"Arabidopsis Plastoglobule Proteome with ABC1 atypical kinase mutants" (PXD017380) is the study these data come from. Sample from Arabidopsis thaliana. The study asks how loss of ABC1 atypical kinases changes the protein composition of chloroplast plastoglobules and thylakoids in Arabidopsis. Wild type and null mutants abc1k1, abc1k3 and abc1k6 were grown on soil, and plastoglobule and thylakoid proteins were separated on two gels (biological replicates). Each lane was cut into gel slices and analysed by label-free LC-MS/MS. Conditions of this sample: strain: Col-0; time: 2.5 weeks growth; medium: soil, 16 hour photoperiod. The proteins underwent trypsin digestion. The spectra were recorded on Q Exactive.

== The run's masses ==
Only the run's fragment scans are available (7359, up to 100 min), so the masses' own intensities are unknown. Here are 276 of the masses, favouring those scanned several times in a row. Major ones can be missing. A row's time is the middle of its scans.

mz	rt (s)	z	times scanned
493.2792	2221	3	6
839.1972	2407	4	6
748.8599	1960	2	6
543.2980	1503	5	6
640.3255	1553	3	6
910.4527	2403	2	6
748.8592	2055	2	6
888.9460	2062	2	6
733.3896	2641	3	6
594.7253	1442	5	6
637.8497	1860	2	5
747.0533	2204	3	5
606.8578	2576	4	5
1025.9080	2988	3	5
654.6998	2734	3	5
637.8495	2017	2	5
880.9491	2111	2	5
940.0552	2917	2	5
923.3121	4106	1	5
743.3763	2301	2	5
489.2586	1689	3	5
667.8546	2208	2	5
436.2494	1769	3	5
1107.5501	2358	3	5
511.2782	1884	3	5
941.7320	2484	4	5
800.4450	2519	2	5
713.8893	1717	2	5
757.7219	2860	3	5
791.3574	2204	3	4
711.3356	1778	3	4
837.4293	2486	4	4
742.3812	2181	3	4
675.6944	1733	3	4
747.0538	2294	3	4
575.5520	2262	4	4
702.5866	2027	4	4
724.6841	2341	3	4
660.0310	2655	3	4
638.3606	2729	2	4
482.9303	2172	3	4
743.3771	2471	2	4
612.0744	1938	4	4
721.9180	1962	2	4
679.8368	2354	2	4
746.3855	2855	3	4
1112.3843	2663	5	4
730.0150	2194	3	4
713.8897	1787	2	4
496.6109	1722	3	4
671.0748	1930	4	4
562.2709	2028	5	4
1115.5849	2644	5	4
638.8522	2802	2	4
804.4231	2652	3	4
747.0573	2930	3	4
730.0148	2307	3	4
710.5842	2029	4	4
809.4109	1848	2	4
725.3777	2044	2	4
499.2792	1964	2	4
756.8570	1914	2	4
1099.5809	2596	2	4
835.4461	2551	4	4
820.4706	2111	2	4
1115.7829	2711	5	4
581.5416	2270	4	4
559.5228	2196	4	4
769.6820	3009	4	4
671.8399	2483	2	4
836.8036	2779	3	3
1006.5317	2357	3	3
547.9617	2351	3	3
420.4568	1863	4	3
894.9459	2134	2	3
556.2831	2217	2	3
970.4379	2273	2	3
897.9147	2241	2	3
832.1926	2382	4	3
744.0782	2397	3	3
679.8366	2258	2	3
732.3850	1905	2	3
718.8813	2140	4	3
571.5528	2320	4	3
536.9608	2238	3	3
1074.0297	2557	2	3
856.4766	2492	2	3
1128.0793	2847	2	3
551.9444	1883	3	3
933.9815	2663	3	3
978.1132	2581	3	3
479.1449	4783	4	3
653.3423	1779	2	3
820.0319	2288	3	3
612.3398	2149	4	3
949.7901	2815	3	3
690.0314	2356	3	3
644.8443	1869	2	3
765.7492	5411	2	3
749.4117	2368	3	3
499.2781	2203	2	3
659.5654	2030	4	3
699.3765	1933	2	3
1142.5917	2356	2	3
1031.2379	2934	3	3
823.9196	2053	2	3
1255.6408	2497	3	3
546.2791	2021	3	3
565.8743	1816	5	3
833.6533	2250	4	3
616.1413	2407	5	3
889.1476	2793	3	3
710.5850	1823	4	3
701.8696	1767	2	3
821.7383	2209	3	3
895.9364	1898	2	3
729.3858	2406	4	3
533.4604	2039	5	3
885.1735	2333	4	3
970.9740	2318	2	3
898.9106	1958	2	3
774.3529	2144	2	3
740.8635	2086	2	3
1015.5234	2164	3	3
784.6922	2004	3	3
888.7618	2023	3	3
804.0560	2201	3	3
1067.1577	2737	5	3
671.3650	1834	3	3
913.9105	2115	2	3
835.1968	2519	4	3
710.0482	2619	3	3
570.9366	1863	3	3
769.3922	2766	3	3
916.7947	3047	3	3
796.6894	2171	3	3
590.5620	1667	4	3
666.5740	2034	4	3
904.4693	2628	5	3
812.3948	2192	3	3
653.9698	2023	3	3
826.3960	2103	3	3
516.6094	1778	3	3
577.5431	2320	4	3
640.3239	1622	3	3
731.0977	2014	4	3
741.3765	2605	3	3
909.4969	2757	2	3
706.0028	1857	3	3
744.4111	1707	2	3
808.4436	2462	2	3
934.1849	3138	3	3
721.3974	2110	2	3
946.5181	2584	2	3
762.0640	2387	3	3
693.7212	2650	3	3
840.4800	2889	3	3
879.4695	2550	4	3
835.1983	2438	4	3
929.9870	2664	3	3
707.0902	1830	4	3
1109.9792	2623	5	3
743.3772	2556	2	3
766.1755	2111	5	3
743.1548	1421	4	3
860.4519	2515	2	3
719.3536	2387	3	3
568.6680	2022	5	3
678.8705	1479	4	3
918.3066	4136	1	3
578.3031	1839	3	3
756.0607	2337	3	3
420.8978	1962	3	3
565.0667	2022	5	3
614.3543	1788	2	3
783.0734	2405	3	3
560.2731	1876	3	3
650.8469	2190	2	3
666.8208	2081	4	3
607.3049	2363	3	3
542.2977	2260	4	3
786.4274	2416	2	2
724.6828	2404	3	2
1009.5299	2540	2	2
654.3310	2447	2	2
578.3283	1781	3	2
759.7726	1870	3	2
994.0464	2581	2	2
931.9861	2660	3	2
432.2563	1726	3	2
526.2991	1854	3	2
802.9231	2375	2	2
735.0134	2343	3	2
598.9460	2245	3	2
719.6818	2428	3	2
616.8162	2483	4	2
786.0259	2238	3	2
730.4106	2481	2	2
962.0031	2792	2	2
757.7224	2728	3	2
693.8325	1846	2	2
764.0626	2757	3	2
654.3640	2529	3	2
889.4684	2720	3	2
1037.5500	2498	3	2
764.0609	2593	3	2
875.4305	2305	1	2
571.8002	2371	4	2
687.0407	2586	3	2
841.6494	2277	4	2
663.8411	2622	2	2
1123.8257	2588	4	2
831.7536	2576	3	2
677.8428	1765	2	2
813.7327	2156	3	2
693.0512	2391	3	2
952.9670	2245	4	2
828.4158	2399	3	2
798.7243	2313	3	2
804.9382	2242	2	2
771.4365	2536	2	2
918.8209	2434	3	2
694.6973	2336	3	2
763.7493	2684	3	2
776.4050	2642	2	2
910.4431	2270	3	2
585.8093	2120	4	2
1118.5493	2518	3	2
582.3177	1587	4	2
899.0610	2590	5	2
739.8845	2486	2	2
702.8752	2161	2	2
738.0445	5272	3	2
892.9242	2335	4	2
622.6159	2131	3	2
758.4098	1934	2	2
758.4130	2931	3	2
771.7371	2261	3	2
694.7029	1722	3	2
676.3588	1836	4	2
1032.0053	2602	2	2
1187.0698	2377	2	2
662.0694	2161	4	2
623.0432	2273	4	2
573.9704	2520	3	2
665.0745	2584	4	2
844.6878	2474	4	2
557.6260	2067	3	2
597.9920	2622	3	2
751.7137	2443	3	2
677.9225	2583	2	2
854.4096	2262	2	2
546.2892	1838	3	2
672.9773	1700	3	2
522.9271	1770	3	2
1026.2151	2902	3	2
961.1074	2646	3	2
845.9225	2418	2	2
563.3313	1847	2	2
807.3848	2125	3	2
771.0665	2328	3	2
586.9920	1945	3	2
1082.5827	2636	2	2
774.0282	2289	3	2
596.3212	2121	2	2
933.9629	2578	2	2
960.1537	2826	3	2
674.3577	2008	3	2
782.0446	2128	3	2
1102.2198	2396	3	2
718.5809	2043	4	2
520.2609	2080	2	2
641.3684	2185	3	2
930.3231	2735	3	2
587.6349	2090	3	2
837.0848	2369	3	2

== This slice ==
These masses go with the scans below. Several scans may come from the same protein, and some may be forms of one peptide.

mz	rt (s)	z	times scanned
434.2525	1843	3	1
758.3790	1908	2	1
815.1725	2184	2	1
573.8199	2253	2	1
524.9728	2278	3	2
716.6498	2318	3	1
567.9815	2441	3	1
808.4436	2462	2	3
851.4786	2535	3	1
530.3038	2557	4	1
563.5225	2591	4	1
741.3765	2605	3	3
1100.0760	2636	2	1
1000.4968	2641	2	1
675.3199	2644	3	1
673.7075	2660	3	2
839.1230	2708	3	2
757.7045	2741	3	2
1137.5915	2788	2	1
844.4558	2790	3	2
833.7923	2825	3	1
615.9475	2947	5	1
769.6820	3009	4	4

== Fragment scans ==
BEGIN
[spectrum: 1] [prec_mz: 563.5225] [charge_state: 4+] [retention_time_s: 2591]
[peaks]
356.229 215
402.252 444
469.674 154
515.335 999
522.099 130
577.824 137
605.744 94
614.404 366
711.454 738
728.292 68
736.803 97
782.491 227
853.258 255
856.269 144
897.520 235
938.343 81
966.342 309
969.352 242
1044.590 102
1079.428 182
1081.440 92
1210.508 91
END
Fragment annotation:
mz,ion
356.229,y6^2+
402.252,y3
515.335,y4
577.824,y10-H2O^2+
614.404,y5
711.454,y6
782.491,y7
853.258,b8
897.520,y8
938.343,a9
966.342,b9
1044.590,y9
1079.428,b10
Match: ALGEAQDDILQFDAPVLINR plus an iron(III) ion in place of three protons (+52.911 Da), site not determined
Posterior probability: 0.90
From: Lipoxygenase 2, chloroplastic (LOX2, P38418)

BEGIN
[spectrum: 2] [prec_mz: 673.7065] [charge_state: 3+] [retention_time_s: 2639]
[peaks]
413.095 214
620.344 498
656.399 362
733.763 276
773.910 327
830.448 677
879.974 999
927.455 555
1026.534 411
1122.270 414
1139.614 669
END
Fragment annotation:
mz,ion
620.344,y5
773.910,y12^2+
830.448,b13^2+
879.974,b14^2+
927.455,b7-H2O
Match: LFVLDYH(+57.02)DLLLPYVNK
Posterior probability: 0.30
Alternative assignments: anything else - 0.70
From: Lipoxygenase 2, chloroplastic (LOX2, P38418), if the peptide is right

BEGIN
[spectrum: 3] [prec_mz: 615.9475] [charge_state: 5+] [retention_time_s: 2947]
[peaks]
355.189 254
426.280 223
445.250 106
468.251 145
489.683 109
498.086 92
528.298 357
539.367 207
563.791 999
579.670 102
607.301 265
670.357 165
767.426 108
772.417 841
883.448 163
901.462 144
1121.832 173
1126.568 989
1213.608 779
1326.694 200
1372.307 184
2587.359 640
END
Fragment annotation:
mz,ion
445.250,int(PSIF)
468.251,int(PQIE)
528.298,y4
563.791,y9^2+
607.301,y10^2+
670.357,int(PSIFPQ)
772.417,y6
883.448,y7-H2O
901.462,y7
1126.568,y9
1213.608,y10
1326.694,y11
Match: AVLAALPSIFPQIESVLLSPQEPFPHFK
Posterior probability: 0.60
Alternative assignments: anything else - 0.40
From: Lipoxygenase 2, chloroplastic (LOX2, P38418), if the peptide is right

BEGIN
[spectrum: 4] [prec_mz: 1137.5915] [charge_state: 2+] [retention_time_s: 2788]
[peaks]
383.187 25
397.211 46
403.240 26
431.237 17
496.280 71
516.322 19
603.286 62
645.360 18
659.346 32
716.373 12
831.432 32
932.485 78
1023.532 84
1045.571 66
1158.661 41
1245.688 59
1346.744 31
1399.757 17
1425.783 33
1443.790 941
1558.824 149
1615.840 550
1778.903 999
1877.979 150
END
Fragment annotation:
mz,ion
397.211,b4
496.280,b5
516.322,y4
645.360,y5
659.346,b6
716.373,b7
831.432,y6
932.485,y7
1023.532,y18^2+
1045.571,y8
1158.661,y9
1245.688,y10
1346.744,y11
1425.783,y12-H2O
1443.790,y12
1558.824,y13
1615.840,y14
1778.903,y15
1877.979,y16
Match: LDPAVYGDPTSLITWEIVER
Posterior probability: 0.99
From: Lipoxygenase 2, chloroplastic (LOX2, P38418)

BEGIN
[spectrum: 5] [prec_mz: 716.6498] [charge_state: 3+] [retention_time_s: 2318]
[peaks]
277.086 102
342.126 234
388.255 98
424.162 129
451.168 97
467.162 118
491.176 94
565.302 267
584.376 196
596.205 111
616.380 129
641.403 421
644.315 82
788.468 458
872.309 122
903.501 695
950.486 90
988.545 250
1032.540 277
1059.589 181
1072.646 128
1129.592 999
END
Fragment annotation:
mz,ion
277.086,int(EM(+15.99))
388.255,y4
467.162,b3
565.302,y11^2+
584.376,y6
596.205,b4
641.403,y7
788.468,y8
872.309,b6
903.501,y9
1032.540,y10
1129.592,y11
Match: YE(+14.02)C(+57.02)EFEM(+15.99)PEDFGPVGAIK
Posterior probability: 0.75
Alternative assignments: YEC(+57.02)E(+14.02)FEM(+15.99)PEDFGPVGAIK - 0.10; anything else - 0.15
The doubt is over which residue is modified.
From: Lipoxygenase 2, chloroplastic (LOX2, P38418)

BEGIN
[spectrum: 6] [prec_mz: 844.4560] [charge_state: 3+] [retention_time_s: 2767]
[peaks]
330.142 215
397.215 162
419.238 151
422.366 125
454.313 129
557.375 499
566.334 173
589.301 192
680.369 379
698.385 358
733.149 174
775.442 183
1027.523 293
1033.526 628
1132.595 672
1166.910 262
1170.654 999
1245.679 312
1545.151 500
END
Fragment annotation:
mz,ion
397.215,b4-NH3
566.334,b6-H2O
589.301,int(PYSIQ)
698.385,b7
775.442,y6
1027.523,b10-H2O
1033.526,y8
1132.595,y9
1245.679,y10
Match: QTLAGLNPYSIQLVEEW(+31.99)PLISK
Posterior probability: 0.40
Alternative assignments: anything else - 0.60
From: Lipoxygenase 2, chloroplastic (LOX2, P38418), if the peptide is right

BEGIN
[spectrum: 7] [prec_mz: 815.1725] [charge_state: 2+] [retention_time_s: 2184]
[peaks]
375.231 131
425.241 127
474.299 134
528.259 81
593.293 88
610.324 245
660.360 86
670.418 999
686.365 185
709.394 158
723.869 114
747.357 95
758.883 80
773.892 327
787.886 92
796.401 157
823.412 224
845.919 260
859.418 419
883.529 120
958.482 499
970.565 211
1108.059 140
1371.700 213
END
Fragment annotation: -
Match: no peptide assigned

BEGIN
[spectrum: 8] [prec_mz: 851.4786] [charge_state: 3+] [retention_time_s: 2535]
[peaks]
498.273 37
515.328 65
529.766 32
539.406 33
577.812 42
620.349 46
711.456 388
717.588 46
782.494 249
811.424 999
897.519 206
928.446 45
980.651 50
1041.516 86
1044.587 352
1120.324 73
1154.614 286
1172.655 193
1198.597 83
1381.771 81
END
Relative to scan 1, this peptide measures about 301.35 Da heavier. Shared peaks include scan 1's y4, y6, y7, y8 and y9. Shifted by that mass: that scan's b8 to 1154.614 (b11 here).
Fragment annotation:
mz,ion
515.328,y4
577.812,b11^2+
711.456,y6
782.494,y7
897.519,y8
1044.587,y9
1154.614,b11
1172.655,y10
1381.771,y12-NH3
Match: IIKALGEAQDDILQFDAPVLINR
Posterior probability: 0.90
From: Lipoxygenase 2, chloroplastic (LOX2, P38418)

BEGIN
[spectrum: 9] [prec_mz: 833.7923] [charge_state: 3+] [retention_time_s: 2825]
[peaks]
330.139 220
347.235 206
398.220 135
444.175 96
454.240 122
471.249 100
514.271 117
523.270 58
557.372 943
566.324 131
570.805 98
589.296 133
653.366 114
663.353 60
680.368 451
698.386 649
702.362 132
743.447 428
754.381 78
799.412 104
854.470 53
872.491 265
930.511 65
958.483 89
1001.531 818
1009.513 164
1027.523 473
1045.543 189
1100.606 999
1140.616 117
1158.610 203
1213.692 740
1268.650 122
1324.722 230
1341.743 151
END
Fragment annotation:
mz,ion
347.235,y3
471.249,b5
557.372,y5
566.324,b6-H2O
589.296,int(PYSIQ)
680.368,b7-H2O
698.386,b7
743.447,y6
854.470,y7-H2O
872.491,y7
930.511,a9
958.483,b9
1001.531,y8
1027.523,b10-H2O
1045.543,b10
1100.606,y9
1140.616,b11-H2O
1158.610,b11
1213.692,y10
1268.650,b12-H2O
1324.722,y11-NH3
1341.743,y11
Match: QTLAGLNPYSIQLVEEWPLISK
Posterior probability: 0.99
From: Lipoxygenase 2, chloroplastic (LOX2, P38418)

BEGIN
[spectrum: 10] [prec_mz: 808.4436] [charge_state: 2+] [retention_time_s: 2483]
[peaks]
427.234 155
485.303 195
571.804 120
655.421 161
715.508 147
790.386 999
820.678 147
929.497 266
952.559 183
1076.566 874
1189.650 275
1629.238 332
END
Fragment annotation: -
Match: not identified

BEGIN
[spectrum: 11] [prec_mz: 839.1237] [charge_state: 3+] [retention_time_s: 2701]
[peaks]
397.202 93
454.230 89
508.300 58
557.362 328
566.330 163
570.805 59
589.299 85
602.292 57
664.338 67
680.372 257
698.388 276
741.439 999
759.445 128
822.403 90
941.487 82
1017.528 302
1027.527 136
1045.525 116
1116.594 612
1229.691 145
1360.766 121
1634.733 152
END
Fragment annotation:
mz,ion
397.202,b4-NH3
454.230,b5-NH3
557.362,y5
566.330,b6-H2O
589.299,int(PYSIQ)
680.372,b7-H2O
698.388,b7
741.439,y6-H2O
759.445,y6
941.487,b9-NH3
1017.528,y8
1027.527,b10-H2O
1045.525,b10
1116.594,y9
1229.691,y10
Match: QTLAGLNPYSIQLVEEW(+15.99)PLISK
Posterior probability: 0.40
Alternative assignments: anything else - 0.60
From: Lipoxygenase 2, chloroplastic (LOX2, P38418), if the peptide is right

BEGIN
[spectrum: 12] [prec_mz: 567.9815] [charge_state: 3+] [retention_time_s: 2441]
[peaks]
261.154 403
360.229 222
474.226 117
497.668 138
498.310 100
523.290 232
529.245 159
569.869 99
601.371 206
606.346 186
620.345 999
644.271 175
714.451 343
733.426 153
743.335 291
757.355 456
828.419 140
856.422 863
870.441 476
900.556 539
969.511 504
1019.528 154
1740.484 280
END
Fragment annotation:
mz,ion
261.154,y2
360.229,y3
523.290,y4
529.245,int(LDYH)
606.346,y10^2+
620.345,y5
733.426,y6
743.335,b6
856.422,b7
969.511,b8
Match: VLDYHDLLLPYVNK
Posterior probability: 0.99
From: Lipoxygenase 2, chloroplastic (LOX2, P38418)

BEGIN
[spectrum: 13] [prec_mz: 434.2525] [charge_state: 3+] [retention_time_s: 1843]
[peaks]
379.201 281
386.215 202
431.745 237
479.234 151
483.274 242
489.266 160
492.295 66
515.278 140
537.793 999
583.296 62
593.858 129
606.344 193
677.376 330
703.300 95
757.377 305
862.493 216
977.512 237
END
Fragment annotation:
mz,ion
431.745,y7^2+
489.266,y8^2+
492.295,y4
537.793,y9^2+
606.344,y5
677.376,y6
862.493,y7
977.512,y8
Match: LIPDK(+57.02)ANLGFR
Posterior probability: 0.90
From: Photosystem I P700 chlorophyll a apoprotein A1 (psaA, P56766)

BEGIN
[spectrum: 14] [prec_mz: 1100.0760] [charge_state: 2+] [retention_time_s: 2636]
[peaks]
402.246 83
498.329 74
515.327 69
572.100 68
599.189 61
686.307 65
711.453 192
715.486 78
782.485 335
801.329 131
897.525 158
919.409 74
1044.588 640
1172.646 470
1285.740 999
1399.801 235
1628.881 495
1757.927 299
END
Compared with scan 1, the neutral mass is about 51.92 Da lighter. Shared peaks include scan 1's y3, y4, y6, y7, y8 and y9. Shifted by that mass: that scan's b8 to 801.329.
Fragment annotation:
mz,ion
402.246,y3
515.327,y4
686.307,b7
711.453,y6
782.485,y7
801.329,b8
897.525,y8
1044.588,y9
1172.646,y10
1285.740,y11
1628.881,y14
1757.927,y15
Match: ALGEAQ(+0.98)DDILQFDAPVLINR
Posterior probability: 0.95
From: Lipoxygenase 2, chloroplastic (LOX2, P38418)

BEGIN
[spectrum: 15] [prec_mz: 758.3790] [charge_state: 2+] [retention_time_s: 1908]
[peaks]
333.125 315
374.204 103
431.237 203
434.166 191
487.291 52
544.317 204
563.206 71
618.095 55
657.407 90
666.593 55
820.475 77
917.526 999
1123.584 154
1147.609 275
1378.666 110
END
Fragment annotation:
mz,ion
333.125,int(AC(+57.02)T)
431.237,y4
487.291,int(PYII)
544.317,y5
657.407,y6
820.475,y7
917.526,y8
1147.609,y10
1378.666,y12
Match: HAC(+57.02)TEPYIIAANR
Posterior probability: 0.99
From: Lipoxygenase 2, chloroplastic (LOX2, P38418)

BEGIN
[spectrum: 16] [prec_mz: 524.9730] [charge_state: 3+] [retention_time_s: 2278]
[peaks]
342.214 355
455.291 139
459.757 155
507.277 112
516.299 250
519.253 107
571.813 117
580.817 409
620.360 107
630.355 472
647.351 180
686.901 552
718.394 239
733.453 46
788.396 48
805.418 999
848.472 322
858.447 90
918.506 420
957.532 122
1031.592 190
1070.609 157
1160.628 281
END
Fragment annotation:
mz,ion
455.291,int(LLVE)
459.757,y8^2+
516.299,y9^2+
519.253,y4
571.813,y10-H2O^2+
580.817,y10^2+
630.355,y11^2+
647.351,y5
686.901,y12^2+
718.394,y6
788.396,y7-NH3
805.418,y7
918.506,y8
1031.592,y9
1160.628,y10
Match: SLLVELISAKTDQR
Posterior probability: 0.99
From: Lipoxygenase 2, chloroplastic (LOX2, P38418)

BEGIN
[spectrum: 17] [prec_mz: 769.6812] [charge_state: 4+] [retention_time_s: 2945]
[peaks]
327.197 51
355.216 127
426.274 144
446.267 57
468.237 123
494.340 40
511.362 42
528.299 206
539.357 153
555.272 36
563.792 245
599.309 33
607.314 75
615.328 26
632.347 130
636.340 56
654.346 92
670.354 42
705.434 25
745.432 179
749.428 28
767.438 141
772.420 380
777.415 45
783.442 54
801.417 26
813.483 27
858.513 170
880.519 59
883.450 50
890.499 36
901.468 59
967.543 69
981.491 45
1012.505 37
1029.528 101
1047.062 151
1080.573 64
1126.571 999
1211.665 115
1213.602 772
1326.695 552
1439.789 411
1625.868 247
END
Fragment annotation:
mz,ion
426.274,b5
511.362,a6
528.299,y4
539.357,b6
555.272,y9-NH3^2+
563.792,y9^2+
607.314,y10^2+
705.434,b8-H2O
772.420,y6
883.450,y7-H2O
901.468,y7
1012.505,y8-NH3
1029.528,y8
1047.062,y18^2+
1126.571,y9
1211.665,y21-H2O^2+
1213.602,y10
1326.695,y11
1439.789,y12
1625.868,y14
Match: AVLAALPSIFPQIESVLLSPQEPFPHFK
Posterior probability: 0.90
From: Lipoxygenase 2, chloroplastic (LOX2, P38418)

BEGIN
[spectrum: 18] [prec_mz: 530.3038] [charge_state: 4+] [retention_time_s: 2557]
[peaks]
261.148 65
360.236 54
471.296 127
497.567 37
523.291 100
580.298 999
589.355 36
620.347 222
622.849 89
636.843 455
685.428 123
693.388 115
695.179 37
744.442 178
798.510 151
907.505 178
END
Fragment annotation:
mz,ion
523.291,y4
580.298,b9^2+
620.347,y5
636.843,b10^2+
693.388,b11^2+
744.442,b6
907.505,b7
Match: RLFVLDYHDLLLPYVNK
Posterior probability: 0.90
From: Lipoxygenase 2, chloroplastic (LOX2, P38418)

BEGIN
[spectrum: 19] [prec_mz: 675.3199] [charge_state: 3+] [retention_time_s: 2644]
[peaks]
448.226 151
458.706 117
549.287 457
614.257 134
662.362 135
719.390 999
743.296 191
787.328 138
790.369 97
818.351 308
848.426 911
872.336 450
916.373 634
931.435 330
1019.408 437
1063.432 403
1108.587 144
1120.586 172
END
Fragment annotation:
mz,ion
448.226,y3
549.287,y4
662.362,y5
719.390,y6
787.328,b7
848.426,y7
916.373,b8
1063.432,b9
1108.587,y9
Match: GYITAQEEFLEGITWSR with an aluminium ion in place of three protons (+23.958 Da); the site is not settled
Posterior probability: 0.90
From: Lipoxygenase 2, chloroplastic (LOX2, P38418)

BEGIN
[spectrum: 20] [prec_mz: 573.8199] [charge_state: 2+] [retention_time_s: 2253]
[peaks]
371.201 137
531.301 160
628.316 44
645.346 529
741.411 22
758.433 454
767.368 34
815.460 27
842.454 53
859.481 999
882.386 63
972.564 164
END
Fragment annotation:
mz,ion
531.301,y4
628.316,y5-NH3
645.346,y5
741.411,y6-NH3
758.433,y6
842.454,y7-NH3
859.481,y7
972.564,y8
Match: SSITINGWLR
Posterior probability: 0.99
From: Photosystem I P700 chlorophyll a apoprotein A1 (psaA, P56766)

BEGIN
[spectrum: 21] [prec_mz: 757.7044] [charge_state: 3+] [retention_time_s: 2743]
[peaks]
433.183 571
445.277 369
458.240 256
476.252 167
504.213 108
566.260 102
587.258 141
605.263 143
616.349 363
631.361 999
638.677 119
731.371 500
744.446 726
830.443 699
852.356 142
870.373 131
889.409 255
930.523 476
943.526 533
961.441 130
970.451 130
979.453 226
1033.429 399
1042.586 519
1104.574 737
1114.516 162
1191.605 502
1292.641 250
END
Fragment annotation:
mz,ion
445.277,y4
458.240,b4-H2O
476.252,b4
504.213,int(PGYDA)
605.263,int(PGYDAT)
631.361,y5
744.446,y6
889.409,y15-H2O^2+
930.523,y7
961.441,b9-H2O
979.453,b9
1104.574,y8
1191.605,y9
1292.641,y10
Match: QVFTPGYDATSC(+71.04)WLWNLAK
Posterior probability: 0.40
Alternative assignments: anything else - 0.60
From: Lipoxygenase 2, chloroplastic (LOX2, P38418), if the peptide is right

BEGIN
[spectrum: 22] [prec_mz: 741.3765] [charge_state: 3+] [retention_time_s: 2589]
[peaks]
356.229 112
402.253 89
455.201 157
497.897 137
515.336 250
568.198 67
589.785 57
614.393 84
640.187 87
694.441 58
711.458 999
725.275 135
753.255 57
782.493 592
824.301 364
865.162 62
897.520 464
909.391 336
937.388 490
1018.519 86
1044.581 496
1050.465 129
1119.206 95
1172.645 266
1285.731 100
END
Relative to scan 14, this peptide measures about 22.97 Da heavier. Recurring here: scan 14's y3, y4, y6, y7, y8, y9, y10 and y11. Shifted by that mass: scan 14's b8 to 824.301.
Fragment annotation:
mz,ion
356.229,y6^2+
402.253,y3
515.336,y4
614.393,y5
711.458,y6
782.493,y7
824.301,b8
897.520,y8
909.391,a9
937.388,b9
1044.581,y9
1050.465,b10
1172.645,y10
1285.731,y11
Match: ALGEAQDDILQFDAPVLINR + an aluminium ion in place of three protons (+23.958 Da) (site open)
Posterior probability: 0.90
From: Lipoxygenase 2, chloroplastic (LOX2, P38418)

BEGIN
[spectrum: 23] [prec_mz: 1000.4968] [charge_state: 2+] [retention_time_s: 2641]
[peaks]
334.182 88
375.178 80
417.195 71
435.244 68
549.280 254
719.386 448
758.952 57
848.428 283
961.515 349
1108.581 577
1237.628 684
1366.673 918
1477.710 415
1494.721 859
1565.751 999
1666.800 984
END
Compared with scan 19, this peptide measures about 23.96 Da lighter. Recurring here: scan 19's y4, y6, y7 and y9.
Fragment annotation:
mz,ion
334.182,b3
549.280,y4
719.386,y6
848.428,y7
961.515,y8
1108.581,y9
1237.628,y10
1366.673,y11
1477.710,y12-NH3
1494.721,y12
1565.751,y13
1666.800,y14
Match: GYITAQEEFLEGITWSR
Posterior probability: 0.99
From: Lipoxygenase 2, chloroplastic (LOX2, P38418)

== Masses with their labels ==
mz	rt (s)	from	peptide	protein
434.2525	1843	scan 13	LIPDK(+57.02)ANLGFR	psaA
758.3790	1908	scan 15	HAC(+57.02)TEPYIIAANR	LOX2
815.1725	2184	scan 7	unlabelled	-
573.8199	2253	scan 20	SSITINGWLR	psaA
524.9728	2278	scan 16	SLLVELISAKTDQR	LOX2
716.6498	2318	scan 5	YE(+14.02)C(+57.02)EFEM(+15.99)PEDFGPVGAIK (site uncertain)	LOX2
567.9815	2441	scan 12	VLDYHDLLLPYVNK	LOX2
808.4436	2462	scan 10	unlabelled	-
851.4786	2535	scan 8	IIKALGEAQDDILQFDAPVLINR	LOX2
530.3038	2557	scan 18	RLFVLDYHDLLLPYVNK	LOX2
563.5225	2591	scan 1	ALGEAQDDILQFDAPVLINR with an iron(III) ion in place of three protons (+52.911 Da); the site is not settled	LOX2
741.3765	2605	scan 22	ALGEAQDDILQFDAPVLINR plus an aluminium ion in place of three protons (+23.958 Da), site not determined	LOX2
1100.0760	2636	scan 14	ALGEAQ(+0.98)DDILQFDAPVLINR	LOX2
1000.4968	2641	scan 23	GYITAQEEFLEGITWSR	LOX2
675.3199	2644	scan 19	GYITAQEEFLEGITWSR with an aluminium ion in place of three protons (+23.958 Da) (unlocalised)	LOX2
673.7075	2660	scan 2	LFVLDYH(+57.02)DLLLPYVNK (only a guess)	LOX2, if the peptide is right
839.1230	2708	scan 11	QTLAGLNPYSIQLVEEW(+15.99)PLISK (only a guess)	LOX2, if the peptide is right
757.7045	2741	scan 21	QVFTPGYDATSC(+71.04)WLWNLAK (only a guess)	LOX2, if the peptide is right
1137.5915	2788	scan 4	LDPAVYGDPTSLITWEIVER	LOX2
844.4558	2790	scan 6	QTLAGLNPYSIQLVEEW(+31.99)PLISK (only a guess)	LOX2, if the peptide is right
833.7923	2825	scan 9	QTLAGLNPYSIQLVEEWPLISK	LOX2
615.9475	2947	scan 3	AVLAALPSIFPQIESVLLSPQEPFPHFK (uncertain)	LOX2, if the peptide is right
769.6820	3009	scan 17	AVLAALPSIFPQIESVLLSPQEPFPHFK	LOX2

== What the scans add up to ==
- Scans 1, 4, 5, 8, 9, 12, 14, 15, 16, 17, 18, 19, 22 and 23: 11 peptides of Lipoxygenase 2, chloroplastic (LOX2, P38418). These scans cover residues 77-93, 105-118, 137-154, 315-342, 367-389, 403-444, 460-476 and 559-571 of its 896 residues. Scans 2, 3, 6, 11 and 21 may belong here too.
- Scans 13 and 20: 2 peptides of Photosystem I P700 chlorophyll a apoprotein A1 (psaA, P56766). These scans cover residues 560-570 and 637-646 of its 750 residues.